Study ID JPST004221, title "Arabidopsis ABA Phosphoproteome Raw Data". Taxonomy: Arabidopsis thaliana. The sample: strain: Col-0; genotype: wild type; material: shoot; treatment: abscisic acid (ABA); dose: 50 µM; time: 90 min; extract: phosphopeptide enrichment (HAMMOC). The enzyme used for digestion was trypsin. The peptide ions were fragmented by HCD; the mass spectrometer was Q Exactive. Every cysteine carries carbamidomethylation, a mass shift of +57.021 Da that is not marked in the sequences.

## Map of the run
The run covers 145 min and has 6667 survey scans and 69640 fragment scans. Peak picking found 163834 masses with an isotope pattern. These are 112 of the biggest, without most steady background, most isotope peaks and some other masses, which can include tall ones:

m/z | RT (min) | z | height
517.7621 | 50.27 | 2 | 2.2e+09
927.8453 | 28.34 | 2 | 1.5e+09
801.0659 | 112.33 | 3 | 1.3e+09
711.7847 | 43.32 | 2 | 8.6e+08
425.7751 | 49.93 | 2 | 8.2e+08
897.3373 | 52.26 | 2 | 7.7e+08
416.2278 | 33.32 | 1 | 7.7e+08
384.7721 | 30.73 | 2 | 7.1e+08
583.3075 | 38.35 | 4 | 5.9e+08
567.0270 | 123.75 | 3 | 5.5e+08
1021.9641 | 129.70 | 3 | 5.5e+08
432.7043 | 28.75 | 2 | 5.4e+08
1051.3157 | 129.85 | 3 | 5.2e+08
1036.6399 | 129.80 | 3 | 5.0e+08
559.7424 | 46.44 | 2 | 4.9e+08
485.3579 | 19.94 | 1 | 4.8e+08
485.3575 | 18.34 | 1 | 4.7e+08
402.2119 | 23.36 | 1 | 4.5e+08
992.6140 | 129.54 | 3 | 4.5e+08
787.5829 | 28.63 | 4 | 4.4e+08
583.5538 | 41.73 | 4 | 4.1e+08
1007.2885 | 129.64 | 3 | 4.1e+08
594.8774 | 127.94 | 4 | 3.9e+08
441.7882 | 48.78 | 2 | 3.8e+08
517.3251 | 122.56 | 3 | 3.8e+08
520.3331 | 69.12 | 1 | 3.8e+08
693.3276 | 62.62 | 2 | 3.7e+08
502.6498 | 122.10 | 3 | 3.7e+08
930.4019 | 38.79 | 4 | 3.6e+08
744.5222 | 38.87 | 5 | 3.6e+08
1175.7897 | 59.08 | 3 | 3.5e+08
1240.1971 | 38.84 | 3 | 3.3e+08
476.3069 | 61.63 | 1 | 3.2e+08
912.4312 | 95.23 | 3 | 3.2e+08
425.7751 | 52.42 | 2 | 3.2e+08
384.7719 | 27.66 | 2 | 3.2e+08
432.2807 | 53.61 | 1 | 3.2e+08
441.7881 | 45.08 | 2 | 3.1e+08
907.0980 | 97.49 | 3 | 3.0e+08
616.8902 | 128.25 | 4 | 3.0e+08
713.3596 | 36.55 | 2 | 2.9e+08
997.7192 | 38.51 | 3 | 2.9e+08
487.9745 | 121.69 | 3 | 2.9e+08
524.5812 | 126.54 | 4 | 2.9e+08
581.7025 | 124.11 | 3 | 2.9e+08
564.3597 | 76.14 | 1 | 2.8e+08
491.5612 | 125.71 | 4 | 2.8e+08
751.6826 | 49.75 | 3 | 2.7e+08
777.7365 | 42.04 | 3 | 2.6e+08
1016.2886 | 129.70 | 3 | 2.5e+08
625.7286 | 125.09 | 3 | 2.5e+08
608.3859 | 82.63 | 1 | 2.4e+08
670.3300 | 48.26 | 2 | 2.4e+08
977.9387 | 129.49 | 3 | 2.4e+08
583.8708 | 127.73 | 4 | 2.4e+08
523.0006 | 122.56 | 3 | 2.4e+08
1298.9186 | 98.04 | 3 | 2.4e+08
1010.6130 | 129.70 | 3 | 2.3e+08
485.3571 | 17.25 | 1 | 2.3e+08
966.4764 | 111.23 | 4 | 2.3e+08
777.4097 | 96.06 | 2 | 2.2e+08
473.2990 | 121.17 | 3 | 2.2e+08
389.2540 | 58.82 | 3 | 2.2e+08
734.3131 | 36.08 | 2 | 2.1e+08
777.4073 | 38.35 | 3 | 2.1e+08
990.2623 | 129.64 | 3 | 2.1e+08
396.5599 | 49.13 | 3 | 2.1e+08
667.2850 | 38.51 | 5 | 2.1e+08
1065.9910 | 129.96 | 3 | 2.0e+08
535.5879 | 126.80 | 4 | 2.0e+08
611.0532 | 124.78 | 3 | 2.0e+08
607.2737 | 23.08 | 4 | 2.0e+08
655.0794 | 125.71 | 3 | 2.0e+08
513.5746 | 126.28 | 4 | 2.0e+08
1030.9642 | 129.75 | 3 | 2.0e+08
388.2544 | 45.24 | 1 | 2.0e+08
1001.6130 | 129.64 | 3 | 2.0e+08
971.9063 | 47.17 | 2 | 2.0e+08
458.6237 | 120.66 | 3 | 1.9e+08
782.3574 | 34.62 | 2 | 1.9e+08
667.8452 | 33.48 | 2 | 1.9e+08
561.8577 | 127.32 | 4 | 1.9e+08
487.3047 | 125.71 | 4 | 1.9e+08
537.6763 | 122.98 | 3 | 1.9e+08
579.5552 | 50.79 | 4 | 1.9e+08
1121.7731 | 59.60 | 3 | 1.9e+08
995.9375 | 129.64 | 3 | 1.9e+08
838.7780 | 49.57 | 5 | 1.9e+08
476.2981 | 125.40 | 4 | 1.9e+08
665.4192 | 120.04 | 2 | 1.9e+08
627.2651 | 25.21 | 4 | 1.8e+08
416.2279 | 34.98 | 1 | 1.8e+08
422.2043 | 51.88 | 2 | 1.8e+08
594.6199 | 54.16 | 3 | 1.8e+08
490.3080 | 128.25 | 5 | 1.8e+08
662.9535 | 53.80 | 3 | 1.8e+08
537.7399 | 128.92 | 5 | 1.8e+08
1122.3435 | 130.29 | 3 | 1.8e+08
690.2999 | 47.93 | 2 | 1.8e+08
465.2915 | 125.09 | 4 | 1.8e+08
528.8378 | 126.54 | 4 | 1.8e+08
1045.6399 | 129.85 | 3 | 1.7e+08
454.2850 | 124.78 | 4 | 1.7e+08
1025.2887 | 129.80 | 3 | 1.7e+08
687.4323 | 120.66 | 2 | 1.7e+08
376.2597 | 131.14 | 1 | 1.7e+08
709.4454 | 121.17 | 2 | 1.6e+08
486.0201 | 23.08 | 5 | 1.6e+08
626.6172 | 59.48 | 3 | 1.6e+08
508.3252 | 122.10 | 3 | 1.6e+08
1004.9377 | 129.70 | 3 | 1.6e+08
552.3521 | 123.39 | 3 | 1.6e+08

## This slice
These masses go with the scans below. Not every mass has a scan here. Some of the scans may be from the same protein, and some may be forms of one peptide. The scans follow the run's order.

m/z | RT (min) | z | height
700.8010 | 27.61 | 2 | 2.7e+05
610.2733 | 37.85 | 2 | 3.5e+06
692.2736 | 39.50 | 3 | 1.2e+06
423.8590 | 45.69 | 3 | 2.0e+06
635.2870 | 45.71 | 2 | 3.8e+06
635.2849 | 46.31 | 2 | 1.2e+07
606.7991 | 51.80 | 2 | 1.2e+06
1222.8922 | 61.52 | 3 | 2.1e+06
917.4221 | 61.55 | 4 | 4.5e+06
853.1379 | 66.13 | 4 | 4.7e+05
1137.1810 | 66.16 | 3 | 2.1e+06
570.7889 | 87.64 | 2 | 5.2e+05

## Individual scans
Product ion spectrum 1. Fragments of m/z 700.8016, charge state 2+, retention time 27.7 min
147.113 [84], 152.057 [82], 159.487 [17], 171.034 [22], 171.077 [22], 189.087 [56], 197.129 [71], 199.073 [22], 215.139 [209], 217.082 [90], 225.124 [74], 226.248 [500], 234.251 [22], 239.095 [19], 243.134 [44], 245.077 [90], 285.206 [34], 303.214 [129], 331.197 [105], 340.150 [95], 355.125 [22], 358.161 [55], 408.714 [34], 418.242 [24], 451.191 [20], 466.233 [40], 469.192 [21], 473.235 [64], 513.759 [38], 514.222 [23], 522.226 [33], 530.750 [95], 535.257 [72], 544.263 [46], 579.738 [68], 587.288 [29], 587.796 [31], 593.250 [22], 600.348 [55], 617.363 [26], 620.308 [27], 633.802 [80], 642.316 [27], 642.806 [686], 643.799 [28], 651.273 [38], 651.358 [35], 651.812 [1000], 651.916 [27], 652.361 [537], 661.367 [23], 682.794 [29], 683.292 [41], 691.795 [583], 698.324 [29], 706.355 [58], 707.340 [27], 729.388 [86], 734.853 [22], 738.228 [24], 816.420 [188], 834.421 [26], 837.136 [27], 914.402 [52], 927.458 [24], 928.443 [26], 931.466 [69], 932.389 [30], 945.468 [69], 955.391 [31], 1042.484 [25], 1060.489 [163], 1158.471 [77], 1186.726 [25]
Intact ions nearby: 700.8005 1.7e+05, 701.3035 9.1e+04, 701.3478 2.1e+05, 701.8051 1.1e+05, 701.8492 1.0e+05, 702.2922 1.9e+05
Sequence: ELDESES[+79.9663]LDRK, high, 95%
Protein: Probable receptor-like protein kinase At1g49730 (At1g49730, Q9FX99)
Assignments:
  147.113 y(1)
  189.087 internal ES-CO
  199.073 internal ES-H2O
  215.139 a(2)
  217.082 internal ES
  225.124 b(2)-H2O
  243.134 b(2)
  245.077 internal DE
  285.206 y(2)-H2O
  303.214 y(2)
  340.150 b(3)-H2O
  358.161 b(3)
  408.714 y(7)-H3PO4^2
  418.242 y(3)
  469.192 b(4)-H2O
  473.235 y(8)-H3PO4^2
  522.226 y(8)^2
  530.750 y(9)-H3PO4^2
  579.738 y(9)^2
  587.288 y(10)-H3PO4^2
  587.796 y(10)-H3PO4^2 isotope
  600.348 y(5)-H3PO4
  651.812 prec-H3PO4^2
  691.795 prec-H2O^2
  698.324 y(5)
  729.388 y(6)-H3PO4
  816.420 y(7)-H3PO4
  914.402 y(7)
  945.468 y(8)-H3PO4
  1060.489 y(9)-H3PO4
  1158.471 y(9)

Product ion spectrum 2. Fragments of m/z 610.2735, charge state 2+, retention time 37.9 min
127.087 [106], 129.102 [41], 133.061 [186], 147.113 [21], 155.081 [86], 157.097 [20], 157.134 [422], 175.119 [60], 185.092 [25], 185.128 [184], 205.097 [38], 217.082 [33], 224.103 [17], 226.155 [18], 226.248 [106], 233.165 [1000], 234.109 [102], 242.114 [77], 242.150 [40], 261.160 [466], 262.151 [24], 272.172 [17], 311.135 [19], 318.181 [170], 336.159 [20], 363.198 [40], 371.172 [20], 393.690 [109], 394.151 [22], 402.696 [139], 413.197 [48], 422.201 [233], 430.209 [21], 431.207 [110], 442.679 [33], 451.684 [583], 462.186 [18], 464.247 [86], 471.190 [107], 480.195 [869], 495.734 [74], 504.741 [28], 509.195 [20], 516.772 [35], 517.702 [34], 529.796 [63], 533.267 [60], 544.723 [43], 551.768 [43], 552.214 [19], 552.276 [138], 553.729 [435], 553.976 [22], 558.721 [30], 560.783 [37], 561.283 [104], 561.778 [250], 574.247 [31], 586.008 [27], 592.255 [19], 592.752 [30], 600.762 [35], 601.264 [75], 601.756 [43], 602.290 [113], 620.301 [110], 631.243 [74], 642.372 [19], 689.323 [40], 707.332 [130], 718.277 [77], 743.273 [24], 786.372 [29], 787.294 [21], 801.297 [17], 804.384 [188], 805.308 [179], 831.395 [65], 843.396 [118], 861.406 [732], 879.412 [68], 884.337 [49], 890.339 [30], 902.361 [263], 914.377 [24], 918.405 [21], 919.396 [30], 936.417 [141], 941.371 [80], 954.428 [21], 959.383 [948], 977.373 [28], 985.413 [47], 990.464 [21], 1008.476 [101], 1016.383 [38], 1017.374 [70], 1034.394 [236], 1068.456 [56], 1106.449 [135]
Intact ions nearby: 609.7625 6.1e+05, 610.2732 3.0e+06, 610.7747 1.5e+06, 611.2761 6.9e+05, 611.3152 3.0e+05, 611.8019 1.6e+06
Sequence: IFGPSSS[+79.9663]TTSR, very high, 98%
Protein: Probable receptor-like protein kinase At1g49730 (At1g49730, Q9FX99)
Assignments:
  127.087 internal GP-CO
  155.081 internal GP
  157.097 internal PS-CO
  175.119 y(1)
  185.092 internal PS
  205.097 internal FG
  224.103 internal GPS-H2O
  233.165 a(2)
  242.114 internal GPS
  261.160 b(2)
  262.151 y(2)
  318.181 b(3)
  363.198 y(3)
  394.151 y(7)-H2O^2
  402.696 y(8)-H3PO4^2
  431.207 y(9)-H3PO4^2
  442.679 y(8)-H2O^2
  451.684 y(8)^2
  464.247 y(4)
  471.190 y(9)-H2O^2
  480.195 y(9)^2
  504.741 y(10)-H3PO4^2
  533.267 y(5)-H3PO4
  544.723 y(10)-H2O^2
  553.729 y(10)^2
  561.283 prec-H3PO4^2
  601.264 prec-H2O^2
  601.756 prec-NH3^2
  620.301 y(6)-H3PO4
  631.243 y(5)
  707.332 y(7)-H3PO4
  718.277 y(6)
  787.294 y(7)-H2O
  804.384 y(8)-H3PO4
  805.308 y(7)
  861.406 y(9)-H3PO4
  902.361 y(8)
  941.371 y(9)-H2O
  959.383 y(9)
  1008.476 y(10)-H3PO4
  1106.449 y(10)

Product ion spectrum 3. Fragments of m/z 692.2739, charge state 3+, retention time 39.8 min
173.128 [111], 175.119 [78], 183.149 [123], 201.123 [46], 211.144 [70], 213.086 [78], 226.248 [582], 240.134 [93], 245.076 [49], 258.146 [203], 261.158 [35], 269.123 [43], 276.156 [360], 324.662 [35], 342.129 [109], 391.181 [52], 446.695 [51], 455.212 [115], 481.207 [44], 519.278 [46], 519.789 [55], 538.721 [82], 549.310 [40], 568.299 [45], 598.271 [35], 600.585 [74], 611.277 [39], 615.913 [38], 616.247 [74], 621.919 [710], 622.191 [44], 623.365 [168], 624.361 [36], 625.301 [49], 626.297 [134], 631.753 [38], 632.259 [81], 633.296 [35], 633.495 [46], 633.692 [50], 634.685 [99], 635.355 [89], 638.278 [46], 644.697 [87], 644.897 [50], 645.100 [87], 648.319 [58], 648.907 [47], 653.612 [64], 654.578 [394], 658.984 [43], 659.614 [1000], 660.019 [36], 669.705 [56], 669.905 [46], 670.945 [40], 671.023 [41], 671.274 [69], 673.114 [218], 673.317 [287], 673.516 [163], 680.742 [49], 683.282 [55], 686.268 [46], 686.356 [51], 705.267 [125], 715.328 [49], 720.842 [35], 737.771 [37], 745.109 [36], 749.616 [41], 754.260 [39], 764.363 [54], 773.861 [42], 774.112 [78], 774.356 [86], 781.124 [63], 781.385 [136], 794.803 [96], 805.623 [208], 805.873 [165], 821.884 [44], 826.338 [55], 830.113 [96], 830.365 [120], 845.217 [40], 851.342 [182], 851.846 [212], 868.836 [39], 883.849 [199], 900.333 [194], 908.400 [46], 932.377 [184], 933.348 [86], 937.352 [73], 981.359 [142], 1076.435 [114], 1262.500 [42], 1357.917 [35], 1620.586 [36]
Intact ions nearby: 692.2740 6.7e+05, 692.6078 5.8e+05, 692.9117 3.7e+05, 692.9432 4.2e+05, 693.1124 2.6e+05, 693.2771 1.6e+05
Sequence: LPDEIM[+15.9949]GEDS[+79.9663]DEEKDEK, very high, 99%
Protein: Probable folate-biopterin transporter 2 (At5g25050, Q5FV41)
Assignments:
  183.149 a(2)
  211.144 b(2)
  258.146 y(2)-H2O
  276.156 y(2)
  324.662 y(5)^2
  342.129 internal PDE
  391.181 y(3)
  446.695 y(7)^2
  455.212 b(4)
  481.207 y(8)-H3PO4^2
  519.278 y(4)
  538.721 y(9)-H3PO4^2
  568.299 b(5)
  631.753 y(11)-H3PO4^2
  648.319 y(5)
  654.578 y(16)^3
  659.614 prec-H3PO4^3
  680.742 y(11)^2
  686.268 prec-H2O^3
  705.267 y(12)-H3PO4^2
  715.328 b(6)
  754.260 y(12)^2
  826.338 y(14)-H3PO4^2
  851.342 b(15)-H3PO4^2
  851.846 b(15)-H3PO4^2 isotope
  883.849 y(15)-H3PO4^2
  900.333 b(15)^2
  932.377 y(16)-H3PO4^2
  981.359 y(16)^2
  1076.435 y(9)-H3PO4
  1262.500 y(11)-H3PO4
  1620.586 y(13)

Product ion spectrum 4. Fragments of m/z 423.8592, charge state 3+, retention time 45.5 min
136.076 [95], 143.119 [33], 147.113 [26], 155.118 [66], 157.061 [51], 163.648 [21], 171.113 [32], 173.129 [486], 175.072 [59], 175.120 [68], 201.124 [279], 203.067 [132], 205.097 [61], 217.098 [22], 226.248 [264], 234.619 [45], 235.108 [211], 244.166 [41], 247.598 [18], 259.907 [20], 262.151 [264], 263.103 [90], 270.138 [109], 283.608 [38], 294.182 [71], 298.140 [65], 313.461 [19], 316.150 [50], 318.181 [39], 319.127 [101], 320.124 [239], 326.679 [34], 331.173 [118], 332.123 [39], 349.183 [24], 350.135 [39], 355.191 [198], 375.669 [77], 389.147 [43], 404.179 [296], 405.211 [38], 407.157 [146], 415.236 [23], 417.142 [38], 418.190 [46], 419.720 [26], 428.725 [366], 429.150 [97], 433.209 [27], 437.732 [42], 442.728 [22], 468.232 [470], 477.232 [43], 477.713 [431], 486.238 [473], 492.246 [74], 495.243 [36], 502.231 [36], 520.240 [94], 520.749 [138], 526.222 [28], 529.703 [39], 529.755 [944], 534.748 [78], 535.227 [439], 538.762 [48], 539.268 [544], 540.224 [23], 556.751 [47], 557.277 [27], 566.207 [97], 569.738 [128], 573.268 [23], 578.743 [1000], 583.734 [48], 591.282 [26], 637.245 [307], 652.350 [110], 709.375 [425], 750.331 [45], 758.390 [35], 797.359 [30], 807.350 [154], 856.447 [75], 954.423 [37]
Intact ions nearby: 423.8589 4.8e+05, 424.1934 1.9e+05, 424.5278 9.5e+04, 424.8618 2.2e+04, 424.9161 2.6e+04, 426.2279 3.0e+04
Sequence: LSDFGLAHS[+79.9663]SR, high, 95%
Protein: Probable receptor-like protein kinase At1g49730 (At1g49730, Q9FX99)
Assignments:
  143.119 internal GL-CO
  171.113 internal GL
  173.129 a(2)
  175.072 internal SD-CO
  175.120 y(1)
  201.124 b(2)
  203.067 internal SD
  205.097 internal FG
  234.619 y(4)-H3PO4^2
  235.108 internal DF-CO
  262.151 y(2)
  263.103 internal DF
  270.138 y(5)-H3PO4^2
  283.608 y(4)^2
  298.140 b(3)-H2O
  316.150 b(3)
  318.181 internal FGL
  319.127 y(5)^2
  320.124 internal DFG
  326.679 y(6)-H3PO4^2
  331.173 y(3)-H3PO4
  332.123 internal SDF-H2O
  350.135 internal SDF
  355.191 y(7)-H3PO4^2
  375.669 y(6)^2
  404.179 y(7)^2
  407.157 internal SDFG
  428.725 y(8)-H3PO4^2
  429.150 y(3)
  433.209 internal DFGL
  468.232 y(4)-H3PO4
  477.713 y(8)^2
  486.238 y(9)-H3PO4^2
  492.246 a(5)
  502.231 b(5)-H2O
  520.240 b(5)
  526.222 y(9)-H2O^2
  529.755 y(10)-H3PO4^2
  535.227 y(9)^2
  539.268 y(5)-H3PO4
  566.207 y(4)
  569.738 y(10)-H2O^2
  578.743 y(10)^2
  637.245 y(5)
  652.350 y(6)-H3PO4
  709.375 y(7)-H3PO4
  750.331 y(6)
  807.350 y(7)
  856.447 y(8)-H3PO4
  954.423 y(8)

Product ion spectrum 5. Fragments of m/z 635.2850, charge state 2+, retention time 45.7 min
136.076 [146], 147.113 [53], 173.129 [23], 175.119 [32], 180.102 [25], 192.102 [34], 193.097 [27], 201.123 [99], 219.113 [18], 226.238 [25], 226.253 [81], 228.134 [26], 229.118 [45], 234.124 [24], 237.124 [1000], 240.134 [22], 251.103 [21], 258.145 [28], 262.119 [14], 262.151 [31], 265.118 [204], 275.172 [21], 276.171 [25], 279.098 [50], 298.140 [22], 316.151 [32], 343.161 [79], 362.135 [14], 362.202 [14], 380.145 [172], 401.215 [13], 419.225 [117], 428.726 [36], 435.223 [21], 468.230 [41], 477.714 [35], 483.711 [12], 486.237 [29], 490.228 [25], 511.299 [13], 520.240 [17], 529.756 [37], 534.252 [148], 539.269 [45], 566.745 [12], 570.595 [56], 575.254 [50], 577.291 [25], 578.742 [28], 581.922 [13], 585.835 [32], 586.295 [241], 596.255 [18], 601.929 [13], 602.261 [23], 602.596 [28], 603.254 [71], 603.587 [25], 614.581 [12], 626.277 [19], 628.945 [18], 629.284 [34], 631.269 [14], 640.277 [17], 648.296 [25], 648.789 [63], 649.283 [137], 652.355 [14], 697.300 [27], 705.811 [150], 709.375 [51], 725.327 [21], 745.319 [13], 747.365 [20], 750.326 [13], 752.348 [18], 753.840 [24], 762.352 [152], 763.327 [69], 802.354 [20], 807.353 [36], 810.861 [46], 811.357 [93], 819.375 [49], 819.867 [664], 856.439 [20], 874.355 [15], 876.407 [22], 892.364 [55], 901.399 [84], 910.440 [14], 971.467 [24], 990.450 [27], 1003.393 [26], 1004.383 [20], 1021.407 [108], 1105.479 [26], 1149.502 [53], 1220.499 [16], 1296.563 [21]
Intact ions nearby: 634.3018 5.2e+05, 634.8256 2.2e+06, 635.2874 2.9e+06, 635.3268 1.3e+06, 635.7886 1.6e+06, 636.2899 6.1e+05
The same neutral mass as scan 4, in a different charge state and at about the same time. Recurring here: scan 4's b(3), b(5), y(1), y(2), y(6), y(7), y(8)^2 and y(10)^2.
Sequence: LSDFGLAHS[+79.9663]SR, high, 95%
Protein: Probable receptor-like protein kinase At1g49730 (At1g49730, Q9FX99)
Assignments:
  173.129 a(2)
  175.119 y(1)
  201.123 b(2)
  262.151 y(2)
  298.140 b(3)-H2O
  316.151 b(3)
  428.726 y(8)-H3PO4^2
  468.230 y(4)-H3PO4
  477.714 y(8)^2
  486.237 y(9)-H3PO4^2
  520.240 b(5)
  529.756 y(10)-H3PO4^2
  539.269 y(5)-H3PO4
  578.742 y(10)^2
  586.295 prec-H3PO4^2
  626.277 prec-H2O^2
  652.355 y(6)-H3PO4
  709.375 y(7)-H3PO4
  750.326 y(6)
  807.353 y(7)
  856.439 y(8)-H3PO4
  910.440 b(9)-H3PO4
  971.467 y(9)-H3PO4

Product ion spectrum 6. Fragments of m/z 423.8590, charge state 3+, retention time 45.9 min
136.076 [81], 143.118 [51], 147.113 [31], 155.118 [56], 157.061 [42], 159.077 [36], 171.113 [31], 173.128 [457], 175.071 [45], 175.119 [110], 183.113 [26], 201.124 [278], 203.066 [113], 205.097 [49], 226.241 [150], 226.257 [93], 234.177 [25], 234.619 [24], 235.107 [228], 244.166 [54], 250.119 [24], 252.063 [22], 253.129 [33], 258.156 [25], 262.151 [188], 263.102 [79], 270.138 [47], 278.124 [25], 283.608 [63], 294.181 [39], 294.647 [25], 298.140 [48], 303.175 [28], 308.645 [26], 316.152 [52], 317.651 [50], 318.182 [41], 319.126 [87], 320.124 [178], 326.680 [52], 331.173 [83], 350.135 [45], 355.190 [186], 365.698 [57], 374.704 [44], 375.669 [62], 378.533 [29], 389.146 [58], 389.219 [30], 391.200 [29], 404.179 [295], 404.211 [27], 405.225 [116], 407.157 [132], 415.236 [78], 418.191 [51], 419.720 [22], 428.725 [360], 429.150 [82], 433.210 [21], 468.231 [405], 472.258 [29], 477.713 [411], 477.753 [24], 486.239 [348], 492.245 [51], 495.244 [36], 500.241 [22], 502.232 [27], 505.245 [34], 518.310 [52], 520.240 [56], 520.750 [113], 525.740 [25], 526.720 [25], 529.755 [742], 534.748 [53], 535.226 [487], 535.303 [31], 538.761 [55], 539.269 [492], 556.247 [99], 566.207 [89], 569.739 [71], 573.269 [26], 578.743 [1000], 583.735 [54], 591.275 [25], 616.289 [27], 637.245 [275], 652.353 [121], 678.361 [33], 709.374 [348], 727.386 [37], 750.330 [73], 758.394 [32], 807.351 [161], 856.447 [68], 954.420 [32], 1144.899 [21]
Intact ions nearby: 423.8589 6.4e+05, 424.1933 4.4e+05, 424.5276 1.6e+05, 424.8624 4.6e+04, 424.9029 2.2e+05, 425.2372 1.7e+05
Same neutral mass as scan 5, in a different charge state and at about the same time. The peaks in common include that scan's b(3), b(5), y(1), y(2), y(6), y(7), y(8)^2 and y(10)^2.
Sequence: LSDFGLAHS[+79.9663]SR, very high, 98%
Protein: Probable receptor-like protein kinase At1g49730 (At1g49730, Q9FX99)
Assignments:
  143.118 internal GL-CO
  171.113 internal GL
  173.128 a(2)
  175.071 internal SD-CO
  175.119 y(1)
  183.113 b(2)-H2O
  201.124 b(2)
  203.066 internal SD
  205.097 internal FG
  234.619 y(4)-H3PO4^2
  235.107 internal DF-CO
  262.151 y(2)
  263.102 internal DF
  270.138 y(5)-H3PO4^2
  283.608 y(4)^2
  298.140 b(3)-H2O
  316.152 b(3)
  318.182 internal FGL
  319.126 y(5)^2
  320.124 internal DFG
  326.680 y(6)-H3PO4^2
  331.173 y(3)-H3PO4
  350.135 internal SDF
  355.190 y(7)-H3PO4^2
  375.669 y(6)^2
  389.219 internal FGLA
  391.200 prec-H3PO4^3
  404.179 y(7)^2
  407.157 internal SDFG
  428.725 y(8)-H3PO4^2
  429.150 y(3)
  433.210 internal DFGL
  468.231 y(4)-H3PO4
  477.713 y(8)^2
  486.239 y(9)-H3PO4^2
  492.245 a(5)
  502.232 b(5)-H2O
  520.240 b(5)
  529.755 y(10)-H3PO4^2
  535.226 y(9)^2
  539.269 y(5)-H3PO4
  566.207 y(4)
  569.739 y(10)-H2O^2
  578.743 y(10)^2
  637.245 y(5)
  652.353 y(6)-H3PO4
  709.374 y(7)-H3PO4
  750.330 y(6)
  807.351 y(7)
  856.447 y(8)-H3PO4
  954.420 y(8)

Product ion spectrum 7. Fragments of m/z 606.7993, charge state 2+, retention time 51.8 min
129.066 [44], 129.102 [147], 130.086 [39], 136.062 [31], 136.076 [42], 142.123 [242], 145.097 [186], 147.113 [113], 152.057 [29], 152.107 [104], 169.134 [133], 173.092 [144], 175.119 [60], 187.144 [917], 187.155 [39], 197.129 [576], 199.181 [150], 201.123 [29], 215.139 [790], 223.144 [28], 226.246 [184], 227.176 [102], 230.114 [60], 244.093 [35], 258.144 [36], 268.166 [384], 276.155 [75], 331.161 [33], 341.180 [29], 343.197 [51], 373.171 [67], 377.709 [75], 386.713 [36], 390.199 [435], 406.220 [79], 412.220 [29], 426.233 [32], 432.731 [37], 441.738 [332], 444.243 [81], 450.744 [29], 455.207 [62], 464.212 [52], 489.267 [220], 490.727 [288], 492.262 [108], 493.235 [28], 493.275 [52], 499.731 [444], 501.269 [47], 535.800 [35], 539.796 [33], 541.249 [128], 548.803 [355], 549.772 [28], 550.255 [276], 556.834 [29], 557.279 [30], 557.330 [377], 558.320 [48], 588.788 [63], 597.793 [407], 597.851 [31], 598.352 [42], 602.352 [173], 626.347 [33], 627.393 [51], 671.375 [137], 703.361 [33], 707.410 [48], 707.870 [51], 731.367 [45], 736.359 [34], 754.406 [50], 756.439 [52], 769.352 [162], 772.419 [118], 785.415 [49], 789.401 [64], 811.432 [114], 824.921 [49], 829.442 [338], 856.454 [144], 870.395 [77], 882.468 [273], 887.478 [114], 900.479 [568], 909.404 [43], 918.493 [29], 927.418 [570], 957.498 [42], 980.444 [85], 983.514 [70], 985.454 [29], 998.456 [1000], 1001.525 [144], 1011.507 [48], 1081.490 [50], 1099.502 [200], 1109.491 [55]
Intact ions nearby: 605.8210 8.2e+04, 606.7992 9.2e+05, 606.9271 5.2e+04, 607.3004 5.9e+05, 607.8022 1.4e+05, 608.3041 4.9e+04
Sequence: LTAGTS[+79.9663]LVNEK, very high, 99%
Protein: Binding partner of ACD11 1 (BPA1, Q9LFD5)
Assignments:
  129.066 internal AG
  129.102 y(1)-H2O
  130.086 y(1)-NH3
  145.097 internal TA-CO
  147.113 y(1)
  173.092 internal TA
  187.144 a(2)
  197.129 b(2)-H2O
  215.139 b(2)
  230.114 internal TAG
  244.093 internal NE
  258.144 y(2)-H2O
  268.166 b(3)-H2O
  276.155 y(2)
  331.161 internal TAGT
  343.197 b(4)
  373.171 y(3)-NH3
  386.713 y(7)-H3PO4^2
  390.199 y(3)
  426.233 b(5)-H2O
  444.243 b(5)
  450.744 y(9)-H3PO4^2
  455.207 y(8)-H2O^2
  464.212 y(8)^2
  489.267 y(4)
  490.727 y(9)-H2O^2
  499.731 y(9)^2
  501.269 y(10)-H3PO4^2
  541.249 y(10)-H2O^2
  550.255 y(10)^2
  597.793 prec-H2O^2
  602.352 y(5)
  626.347 b(7)-H3PO4
  671.375 y(6)-H3PO4
  769.352 y(6)
  772.419 y(7)-H3PO4
  829.442 y(8)-H3PO4
  870.395 y(7)
  900.479 y(9)-H3PO4
  909.404 y(8)-H2O
  927.418 y(8)
  980.444 y(9)-H2O
  998.456 y(9)
  1001.525 y(10)-H3PO4
  1081.490 y(10)-H2O
  1099.502 y(10)

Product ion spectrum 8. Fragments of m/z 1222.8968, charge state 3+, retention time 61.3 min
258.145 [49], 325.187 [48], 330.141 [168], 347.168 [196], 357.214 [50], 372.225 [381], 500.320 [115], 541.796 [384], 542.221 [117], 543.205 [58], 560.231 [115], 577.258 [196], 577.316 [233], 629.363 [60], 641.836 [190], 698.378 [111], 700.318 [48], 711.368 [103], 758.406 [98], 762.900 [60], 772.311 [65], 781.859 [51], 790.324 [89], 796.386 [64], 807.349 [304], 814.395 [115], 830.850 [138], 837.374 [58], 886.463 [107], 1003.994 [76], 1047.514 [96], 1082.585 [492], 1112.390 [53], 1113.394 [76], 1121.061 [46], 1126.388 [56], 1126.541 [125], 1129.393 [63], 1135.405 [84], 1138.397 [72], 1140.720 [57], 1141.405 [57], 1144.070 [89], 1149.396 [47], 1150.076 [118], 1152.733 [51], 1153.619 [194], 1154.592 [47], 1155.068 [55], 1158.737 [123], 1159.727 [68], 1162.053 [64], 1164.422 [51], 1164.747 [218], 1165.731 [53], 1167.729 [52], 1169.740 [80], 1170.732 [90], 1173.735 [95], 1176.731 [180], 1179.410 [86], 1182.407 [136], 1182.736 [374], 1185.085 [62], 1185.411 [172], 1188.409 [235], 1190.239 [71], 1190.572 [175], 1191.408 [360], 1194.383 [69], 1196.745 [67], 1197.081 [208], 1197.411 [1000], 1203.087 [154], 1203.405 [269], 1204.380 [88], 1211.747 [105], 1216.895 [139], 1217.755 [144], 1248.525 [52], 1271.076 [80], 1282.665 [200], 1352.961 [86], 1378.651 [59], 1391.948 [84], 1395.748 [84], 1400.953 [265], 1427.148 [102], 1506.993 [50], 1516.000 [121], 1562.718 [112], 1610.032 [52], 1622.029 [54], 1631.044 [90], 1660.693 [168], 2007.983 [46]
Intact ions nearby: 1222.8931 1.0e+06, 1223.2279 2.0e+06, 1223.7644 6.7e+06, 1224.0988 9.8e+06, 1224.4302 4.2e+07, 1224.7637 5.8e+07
Sequence: EKVEAEQPSQPAQSQQQLPEGYS[+79.9663]PIHSSEYSK, high, 90%
Protein: Binding partner of ACD11 1 (BPA1, Q9LFD5)
Assignments:
  258.145 b(2)
  357.214 b(3)
  700.318 y(6)
  781.859 y(14)-H3PO4^2
  796.386 b(7)-H2O
  814.395 b(7)
  830.850 y(14)^2
  837.374 y(7)
  1003.994 b(18)^2
  1047.514 y(9)
  1126.541 b(10)
  1190.239 prec-H3PO4^3
  1190.572 prec-H3PO4^3 isotope
  1216.895 prec-H2O^3
  1271.076 y(22)^2
  1427.148 y(25)^2
  1562.718 y(14)-H3PO4
  1660.693 y(14)

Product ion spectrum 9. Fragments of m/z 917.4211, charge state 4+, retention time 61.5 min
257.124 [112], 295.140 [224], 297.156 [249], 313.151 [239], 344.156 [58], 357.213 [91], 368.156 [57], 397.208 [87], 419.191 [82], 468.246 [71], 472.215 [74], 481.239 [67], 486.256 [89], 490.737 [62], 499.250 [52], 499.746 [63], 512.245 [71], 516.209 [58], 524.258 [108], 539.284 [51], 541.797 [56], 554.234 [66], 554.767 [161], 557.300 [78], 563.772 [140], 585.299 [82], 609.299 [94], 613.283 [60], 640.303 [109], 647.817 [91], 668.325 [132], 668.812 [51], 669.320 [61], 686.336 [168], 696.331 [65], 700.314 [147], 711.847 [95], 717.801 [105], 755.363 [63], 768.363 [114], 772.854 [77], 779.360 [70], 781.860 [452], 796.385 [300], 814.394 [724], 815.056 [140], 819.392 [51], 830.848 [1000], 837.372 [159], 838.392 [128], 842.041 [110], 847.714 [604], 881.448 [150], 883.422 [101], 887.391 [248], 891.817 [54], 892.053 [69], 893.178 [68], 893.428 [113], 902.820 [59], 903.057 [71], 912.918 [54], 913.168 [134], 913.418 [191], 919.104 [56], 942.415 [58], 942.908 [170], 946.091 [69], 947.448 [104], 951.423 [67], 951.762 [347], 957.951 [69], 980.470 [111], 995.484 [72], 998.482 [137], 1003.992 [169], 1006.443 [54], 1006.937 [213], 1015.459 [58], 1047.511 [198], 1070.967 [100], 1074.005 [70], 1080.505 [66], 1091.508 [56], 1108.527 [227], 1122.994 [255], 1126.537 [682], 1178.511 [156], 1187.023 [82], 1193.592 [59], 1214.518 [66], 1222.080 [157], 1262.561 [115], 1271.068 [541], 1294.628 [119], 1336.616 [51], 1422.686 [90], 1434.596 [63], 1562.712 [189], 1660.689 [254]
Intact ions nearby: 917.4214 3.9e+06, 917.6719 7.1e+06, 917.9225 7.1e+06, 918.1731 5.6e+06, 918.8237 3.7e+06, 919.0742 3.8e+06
The same neutral mass as scan 8, in a different charge state and at about the same time. Recurring here: scan 8's b(10), b(18)^2, y(6), y(7), y(9), y(14), y(14)^2 and y(22)^2.
Sequence: EKVEAEQPSQPAQSQQQLPEGYS[+79.9663]PIHSSEYSK, very high, 99%
Protein: Binding partner of ACD11 1 (BPA1, Q9LFD5)
Assignments:
  257.124 internal QQ
  295.140 internal QPS-H2O
  297.156 internal QPA
  313.151 internal QPS
  344.156 internal QSQ
  357.213 b(3)
  397.208 y(3)
  419.191 y(7)^2
  468.246 b(4)-H2O
  472.215 internal QSQQ
  481.239 internal PSQPA
  486.256 b(4)
  490.737 b(9)-H2O^2
  499.746 b(9)^2
  512.245 internal PAQSQ
  524.258 y(9)^2
  539.284 b(5)-H2O
  554.234 y(14)^3
  554.767 b(10)-H2O^2
  563.772 b(10)^2
  609.299 internal PSQPAQ
  613.283 y(5)
  640.303 y(11)-H3PO4^2
  647.817 b(12)^2
  668.325 b(6)-H2O
  668.812 y(12)-H3PO4^2
  686.336 b(6)
  700.314 y(6)
  711.847 b(13)^2
  717.801 y(12)^2
  755.363 b(14)^2
  781.860 y(14)-H3PO4^2
  796.385 b(7)-H2O
  814.394 b(7)
  819.392 b(15)^2
  830.848 y(14)^2
  837.372 y(7)
  847.714 y(22)^3
  883.422 b(16)^2
  887.391 y(15)^2
  893.428 b(8)-H2O
  912.918 prec-H2O^4
  913.168 prec-NH3^4
  913.418 prec-NH3^4 isotope
  942.415 y(16)-H2O^2
  942.908 y(16)-NH3^2
  947.448 b(17)^2
  951.423 y(16)^2
  951.762 y(25)^3
  980.470 b(9)-H2O
  995.484 b(18)-NH3^2
  998.482 b(9)
  1003.992 b(18)^2
  1006.443 y(17)-H2O^2
  1006.937 y(17)-NH3^2
  1047.511 y(9)
  1070.967 y(18)-NH3^2
  1074.005 y(19)-H3PO4^2
  1108.527 b(10)-H2O
  1122.994 y(19)^2
  1126.537 b(10)
  1178.511 y(20)-NH3^2
  1187.023 y(20)^2
  1214.518 y(10)
  1222.080 y(22)-H3PO4^2
  1262.561 y(22)-NH3^2
  1271.068 y(22)^2
  1294.628 b(12)
  1336.616 y(12)-H3PO4
  1422.686 b(13)
  1434.596 y(12)
  1562.712 y(14)-H3PO4
  1660.689 y(14)

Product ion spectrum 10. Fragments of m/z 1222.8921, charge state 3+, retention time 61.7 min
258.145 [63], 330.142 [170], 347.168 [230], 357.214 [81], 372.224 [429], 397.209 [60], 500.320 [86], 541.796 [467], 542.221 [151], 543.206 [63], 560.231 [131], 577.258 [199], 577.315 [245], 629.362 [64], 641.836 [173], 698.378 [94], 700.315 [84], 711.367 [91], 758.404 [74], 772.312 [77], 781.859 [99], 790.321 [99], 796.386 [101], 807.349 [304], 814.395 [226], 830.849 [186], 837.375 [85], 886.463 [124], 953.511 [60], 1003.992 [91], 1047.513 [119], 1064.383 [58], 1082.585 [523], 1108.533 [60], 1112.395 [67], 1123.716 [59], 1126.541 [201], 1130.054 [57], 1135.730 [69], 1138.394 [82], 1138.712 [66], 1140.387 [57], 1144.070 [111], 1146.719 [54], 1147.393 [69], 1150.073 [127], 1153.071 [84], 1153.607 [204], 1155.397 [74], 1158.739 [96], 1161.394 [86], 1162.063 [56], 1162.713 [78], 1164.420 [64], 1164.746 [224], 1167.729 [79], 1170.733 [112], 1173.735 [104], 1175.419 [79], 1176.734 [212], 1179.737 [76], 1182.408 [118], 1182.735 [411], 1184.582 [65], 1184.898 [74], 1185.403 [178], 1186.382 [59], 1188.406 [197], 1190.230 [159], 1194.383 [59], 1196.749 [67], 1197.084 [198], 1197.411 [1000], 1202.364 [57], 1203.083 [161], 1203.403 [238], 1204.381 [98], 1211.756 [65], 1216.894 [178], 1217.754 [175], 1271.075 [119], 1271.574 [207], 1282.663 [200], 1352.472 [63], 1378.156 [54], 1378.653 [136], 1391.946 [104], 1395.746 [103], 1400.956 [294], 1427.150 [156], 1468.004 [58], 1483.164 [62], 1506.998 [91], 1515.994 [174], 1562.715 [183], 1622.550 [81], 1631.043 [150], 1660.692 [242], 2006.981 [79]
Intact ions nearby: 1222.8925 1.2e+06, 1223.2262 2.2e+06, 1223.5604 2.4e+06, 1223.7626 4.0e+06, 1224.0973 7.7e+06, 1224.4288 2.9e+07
Same neutral mass as scan 9, in a different charge state and at about the same time. The peaks in common include scan 9's b(18)^2, y(3), y(6), y(7), y(9), y(14), y(14)^2 and y(22)^2.
Sequence: EKVEAEQPSQPAQSQQQLPEGYS[+79.9663]PIHSSEYSK, high, 90%
Protein: Binding partner of ACD11 1 (BPA1, Q9LFD5)
Assignments:
  258.145 b(2)
  357.214 b(3)
  397.209 y(3)
  700.315 y(6)
  781.859 y(14)-H3PO4^2
  796.386 b(7)-H2O
  814.395 b(7)
  830.849 y(14)^2
  837.375 y(7)
  1003.992 b(18)^2
  1047.513 y(9)
  1108.533 b(10)-H2O
  1126.541 b(10)
  1190.230 prec-H3PO4^3
  1216.894 prec-H2O^3
  1271.075 y(22)^2
  1271.574 y(22)^2 isotope
  1378.156 y(25)-H3PO4^2
  1378.653 y(25)-H3PO4^2 isotope
  1427.150 y(25)^2
  1562.715 y(14)-H3PO4
  1660.692 y(14)
  2006.981 b(18)

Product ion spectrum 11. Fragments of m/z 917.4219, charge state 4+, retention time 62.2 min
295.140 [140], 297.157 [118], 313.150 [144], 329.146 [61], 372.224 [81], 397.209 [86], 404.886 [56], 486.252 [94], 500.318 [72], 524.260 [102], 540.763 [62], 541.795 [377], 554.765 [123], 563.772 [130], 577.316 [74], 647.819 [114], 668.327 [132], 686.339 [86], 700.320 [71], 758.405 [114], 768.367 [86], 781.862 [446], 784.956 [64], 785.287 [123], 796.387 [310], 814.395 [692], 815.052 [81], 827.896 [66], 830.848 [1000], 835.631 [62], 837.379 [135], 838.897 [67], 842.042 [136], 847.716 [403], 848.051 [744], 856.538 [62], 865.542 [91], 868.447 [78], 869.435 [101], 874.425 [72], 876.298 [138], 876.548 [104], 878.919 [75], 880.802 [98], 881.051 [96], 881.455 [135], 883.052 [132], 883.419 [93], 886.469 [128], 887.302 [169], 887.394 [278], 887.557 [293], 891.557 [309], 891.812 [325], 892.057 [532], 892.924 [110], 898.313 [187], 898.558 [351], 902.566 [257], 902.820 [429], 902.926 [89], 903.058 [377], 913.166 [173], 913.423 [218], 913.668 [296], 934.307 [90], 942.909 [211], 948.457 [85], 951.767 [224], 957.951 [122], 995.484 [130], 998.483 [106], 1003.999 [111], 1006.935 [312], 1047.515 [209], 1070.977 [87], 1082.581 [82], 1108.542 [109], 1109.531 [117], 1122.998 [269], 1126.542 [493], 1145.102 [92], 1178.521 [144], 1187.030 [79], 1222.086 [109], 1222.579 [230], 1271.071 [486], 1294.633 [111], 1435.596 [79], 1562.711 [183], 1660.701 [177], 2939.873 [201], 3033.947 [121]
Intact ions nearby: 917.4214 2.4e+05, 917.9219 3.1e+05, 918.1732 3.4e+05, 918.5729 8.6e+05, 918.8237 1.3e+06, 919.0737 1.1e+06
The same precursor as scan 9. The peaks in common include scan 9's y(14), y(14)^2, y(15)^2, y(19)^2, y(20)^2, y(22)^2, y(22)^3 and y(25)^3.
Sequence: EKVEAEQPSQPAQSQQQLPEGYS[+79.9663]PIHSSEYSK, high, 90%
Protein: Binding partner of ACD11 1 (BPA1, Q9LFD5)
Assignments:
  295.140 internal QPS-H2O
  297.157 internal QPA
  313.150 internal QPS
  329.146 internal AEQ
  397.209 y(3)
  486.252 b(4)
  524.260 y(9)^2
  554.765 b(10)-H2O^2
  563.772 b(10)^2
  647.819 b(12)^2
  668.327 b(6)-H2O
  686.339 b(6)
  700.320 y(6)
  781.862 y(14)-H3PO4^2
  796.387 b(7)-H2O
  814.395 b(7)
  830.848 y(14)^2
  837.379 y(7)
  847.716 y(22)^3
  848.051 y(22)^3 isotope
  874.425 b(16)-H2O^2
  883.419 b(16)^2
  887.394 y(15)^2
  892.924 prec-H3PO4^4
  913.166 prec-NH3^4
  913.423 prec-NH3^4 isotope
  913.668 prec-NH3^4 2nd isotope
  942.909 y(16)-NH3^2
  951.767 y(25)^3
  995.484 b(18)-NH3^2
  998.483 b(9)
  1003.999 b(18)^2
  1006.935 y(17)-NH3^2
  1047.515 y(9)
  1070.977 y(18)-NH3^2
  1108.542 b(10)-H2O
  1122.998 y(19)^2
  1126.542 b(10)
  1178.521 y(20)-NH3^2
  1187.030 y(20)^2
  1222.086 y(22)-H3PO4^2
  1222.579 y(22)-H3PO4^2 isotope
  1271.071 y(22)^2
  1294.633 b(12)
  1562.711 y(14)-H3PO4
  1660.701 y(14)

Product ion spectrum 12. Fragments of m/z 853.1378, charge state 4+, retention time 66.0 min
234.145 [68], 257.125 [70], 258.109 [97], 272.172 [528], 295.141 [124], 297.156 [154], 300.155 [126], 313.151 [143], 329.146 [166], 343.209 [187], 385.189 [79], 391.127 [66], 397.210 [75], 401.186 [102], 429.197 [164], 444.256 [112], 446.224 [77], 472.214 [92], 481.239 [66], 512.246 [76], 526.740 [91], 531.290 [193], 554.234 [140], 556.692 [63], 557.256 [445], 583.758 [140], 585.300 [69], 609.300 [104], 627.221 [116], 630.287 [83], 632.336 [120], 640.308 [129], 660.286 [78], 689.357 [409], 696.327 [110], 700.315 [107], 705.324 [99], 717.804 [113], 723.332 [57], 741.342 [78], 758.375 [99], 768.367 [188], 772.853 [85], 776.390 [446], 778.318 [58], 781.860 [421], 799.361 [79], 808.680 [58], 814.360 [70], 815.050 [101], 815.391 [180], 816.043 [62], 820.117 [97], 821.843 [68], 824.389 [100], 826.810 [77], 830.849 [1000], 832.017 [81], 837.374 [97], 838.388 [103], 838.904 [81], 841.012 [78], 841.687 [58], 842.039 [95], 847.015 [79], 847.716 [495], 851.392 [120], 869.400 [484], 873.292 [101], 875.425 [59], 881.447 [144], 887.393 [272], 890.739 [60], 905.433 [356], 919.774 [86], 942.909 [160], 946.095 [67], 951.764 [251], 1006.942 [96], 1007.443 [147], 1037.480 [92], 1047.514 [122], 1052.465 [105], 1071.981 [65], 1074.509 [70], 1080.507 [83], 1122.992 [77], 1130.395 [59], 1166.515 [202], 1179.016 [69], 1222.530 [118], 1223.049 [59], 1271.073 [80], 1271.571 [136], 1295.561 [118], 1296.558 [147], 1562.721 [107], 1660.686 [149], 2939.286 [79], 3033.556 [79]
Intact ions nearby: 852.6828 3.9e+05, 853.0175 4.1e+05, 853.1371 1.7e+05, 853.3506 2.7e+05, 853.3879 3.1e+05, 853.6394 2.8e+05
Against scan 10, this peptide measures about 257.13 Da lighter. Recurring here: that scan's y(3), y(6), y(7), y(9), y(14), y(14)^2 and y(22)^2. Shifted by that mass: scan 10's b(7) to 557.256 (b(5) here), b(10) to 869.400 (b(8) here).
Sequence: VEAEQPSQPAQSQQQLPEGYS[+79.9663]PIHSSEYSK, very high, 99%
Protein: Binding partner of ACD11 1 (BPA1, Q9LFD5)
Assignments:
  234.145 y(2)
  257.125 internal QQ
  258.109 internal EQ
  295.141 internal QPS-H2O
  297.156 internal QPA
  300.155 b(3)
  313.151 internal QPS
  329.146 internal AEQ
  397.210 y(3)
  429.197 b(4)
  472.214 internal QSQQ
  481.239 internal PSQPA
  512.246 internal PAQSQ
  554.234 y(14)^3
  557.256 b(5)
  609.300 internal PSQPAQ
  640.308 y(11)-H3PO4^2
  700.315 y(6)
  717.804 y(12)^2
  723.332 b(7)-H2O
  741.342 b(7)
  781.860 y(14)-H3PO4^2
  821.843 y(14)-H2O^2
  830.849 y(14)^2
  837.374 y(7)
  847.716 y(22)^3
  851.392 b(8)-H2O
  869.400 b(8)
  887.393 y(15)^2
  942.909 y(16)-NH3^2
  951.764 y(25)^3
  1006.942 y(17)-NH3^2
  1007.443 y(17)-NH3^2 isotope
  1037.480 b(10)
  1047.514 y(9)
  1122.992 y(19)^2
  1222.530 y(21)^2
  1271.073 y(22)^2
  1271.571 y(22)^2 isotope
  1562.721 y(14)-H3PO4
  1660.686 y(14)

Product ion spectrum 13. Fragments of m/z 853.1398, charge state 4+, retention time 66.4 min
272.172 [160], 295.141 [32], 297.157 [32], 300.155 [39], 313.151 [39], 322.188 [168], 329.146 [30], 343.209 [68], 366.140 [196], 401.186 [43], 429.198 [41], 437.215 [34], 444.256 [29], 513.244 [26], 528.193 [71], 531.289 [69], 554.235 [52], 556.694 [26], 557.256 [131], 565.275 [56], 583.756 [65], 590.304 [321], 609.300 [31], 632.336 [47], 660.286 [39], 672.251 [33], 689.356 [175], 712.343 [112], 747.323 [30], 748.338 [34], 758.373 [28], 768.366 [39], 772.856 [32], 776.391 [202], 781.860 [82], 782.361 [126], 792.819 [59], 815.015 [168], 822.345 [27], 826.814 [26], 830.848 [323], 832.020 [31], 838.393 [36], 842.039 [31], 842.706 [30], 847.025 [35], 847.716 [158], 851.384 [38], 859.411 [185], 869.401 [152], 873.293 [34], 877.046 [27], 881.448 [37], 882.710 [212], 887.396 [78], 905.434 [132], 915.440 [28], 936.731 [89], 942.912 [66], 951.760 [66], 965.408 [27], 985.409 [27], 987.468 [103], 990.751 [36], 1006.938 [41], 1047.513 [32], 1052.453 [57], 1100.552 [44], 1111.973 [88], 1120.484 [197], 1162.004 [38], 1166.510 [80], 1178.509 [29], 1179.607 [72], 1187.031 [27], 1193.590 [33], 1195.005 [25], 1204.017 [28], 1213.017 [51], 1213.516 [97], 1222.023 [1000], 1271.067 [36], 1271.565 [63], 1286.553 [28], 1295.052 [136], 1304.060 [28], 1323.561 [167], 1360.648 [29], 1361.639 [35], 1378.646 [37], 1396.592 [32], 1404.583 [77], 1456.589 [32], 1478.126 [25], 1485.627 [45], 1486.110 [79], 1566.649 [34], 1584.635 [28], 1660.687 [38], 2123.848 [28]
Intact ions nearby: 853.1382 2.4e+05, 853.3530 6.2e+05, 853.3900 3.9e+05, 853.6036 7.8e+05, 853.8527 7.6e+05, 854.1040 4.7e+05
Same precursor as scan 12 and at about the same time. Shared peaks include that scan's y(9), y(14), y(14)^2, y(14)^3, y(15)^2, y(22)^2, y(22)^3 and y(25)^3.
Sequence: VEAEQPSQPAQSQQQLPEGYS[+79.9663]PIHSSEYSK, moderate, 80% / VEAEQPSQPAQSQQQLPEGY[+79.9663]SPIHSSEYSK, very low, 5% / other, very low, 15%
Positional isomers that this scan does not fully resolve.
Protein: Binding partner of ACD11 1 (BPA1, Q9LFD5)
Assignments, taking the likeliest candidate:
  295.141 internal QPS-H2O
  297.157 internal QPA
  300.155 b(3)
  313.151 internal QPS
  329.146 internal AEQ
  429.198 b(4)
  554.235 y(14)^3
  557.256 b(5)
  609.300 internal PSQPAQ
  781.860 y(14)-H3PO4^2
  782.361 y(14)-H3PO4^2 isotope
  830.848 y(14)^2
  847.716 y(22)^3
  851.384 b(8)-H2O
  869.401 b(8)
  887.396 y(15)^2
  942.912 y(16)-NH3^2
  951.760 y(25)^3
  1006.938 y(17)-NH3^2
  1047.513 y(9)
  1178.509 y(20)-NH3^2
  1187.031 y(20)^2
  1271.067 y(22)^2
  1271.565 y(22)^2 isotope
  1660.687 y(14)

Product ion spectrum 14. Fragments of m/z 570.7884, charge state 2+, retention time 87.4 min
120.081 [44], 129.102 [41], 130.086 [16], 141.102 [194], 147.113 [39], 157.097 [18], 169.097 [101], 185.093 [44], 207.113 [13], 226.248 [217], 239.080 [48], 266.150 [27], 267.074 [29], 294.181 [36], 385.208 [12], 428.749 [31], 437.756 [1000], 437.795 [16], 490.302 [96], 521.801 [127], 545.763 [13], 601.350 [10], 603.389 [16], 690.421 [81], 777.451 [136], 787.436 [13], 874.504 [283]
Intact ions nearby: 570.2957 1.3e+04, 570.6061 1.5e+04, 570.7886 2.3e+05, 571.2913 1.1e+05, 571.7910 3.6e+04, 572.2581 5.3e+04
Sequence: S[+79.9663]VPSSLPVFK, very high, 99%
Protein: Probable receptor-like protein kinase At1g49730 (At1g49730, Q9FX99)
Assignments:
  120.081 imm(F)
  129.102 y(1)-H2O
  130.086 y(1)-NH3
  147.113 y(1)
  157.097 internal PS-CO
  169.097 b(2)-H3PO4
  185.093 internal PS
  239.080 a(2)
  266.150 b(3)-H3PO4
  267.074 b(2)
  294.181 y(2)
  385.208 internal PSSL
  428.749 y(8)-H2O^2
  437.756 y(8)^2
  490.302 y(4)
  521.801 prec-H3PO4^2
  603.389 y(5)
  690.421 y(6)
  777.451 y(7)
  874.504 y(8)

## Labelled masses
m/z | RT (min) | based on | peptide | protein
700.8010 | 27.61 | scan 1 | ELDESES[+79.9663]LDRK | At1g49730
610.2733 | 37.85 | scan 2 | IFGPSSS[+79.9663]TTSR | At1g49730
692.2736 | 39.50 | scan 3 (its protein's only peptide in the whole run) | LPDEIM[+15.9949]GEDS[+79.9663]DEEKDEK | At5g25050 (rests on one peptide)
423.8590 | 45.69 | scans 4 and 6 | LSDFGLAHS[+79.9663]SR | At1g49730
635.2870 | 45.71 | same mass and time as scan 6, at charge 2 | LSDFGLAHS[+79.9663]SR | At1g49730
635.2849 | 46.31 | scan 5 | LSDFGLAHS[+79.9663]SR | At1g49730
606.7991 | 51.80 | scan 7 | LTAGTS[+79.9663]LVNEK | BPA1
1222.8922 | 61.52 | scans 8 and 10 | EKVEAEQPSQPAQSQQQLPEGYS[+79.9663]PIHSSEYSK | BPA1
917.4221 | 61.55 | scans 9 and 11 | EKVEAEQPSQPAQSQQQLPEGYS[+79.9663]PIHSSEYSK | BPA1
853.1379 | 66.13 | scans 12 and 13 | VEAEQPSQPAQSQQQLPEGYS[+79.9663]PIHSSEYSK | BPA1
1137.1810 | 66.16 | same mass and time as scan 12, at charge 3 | VEAEQPSQPAQSQQQLPEGYS[+79.9663]PIHSSEYSK | BPA1
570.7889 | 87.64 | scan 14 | S[+79.9663]VPSSLPVFK | At1g49730

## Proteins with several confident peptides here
- Scans 1, 2, 4, 5, 6 and 14: 4 peptides of Probable receptor-like protein kinase At1g49730 (At1g49730, Q9FX99). These scans cover residues 281-291, 295-304, 467-477 and 636-646 of its 663 residues.
- Scans 7, 8, 9, 10, 11, 12 and 13: 3 peptides of Binding partner of ACD11 1 (BPA1, Q9LFD5). These scans cover residues 152-162 and 227-258 of its 259 residues.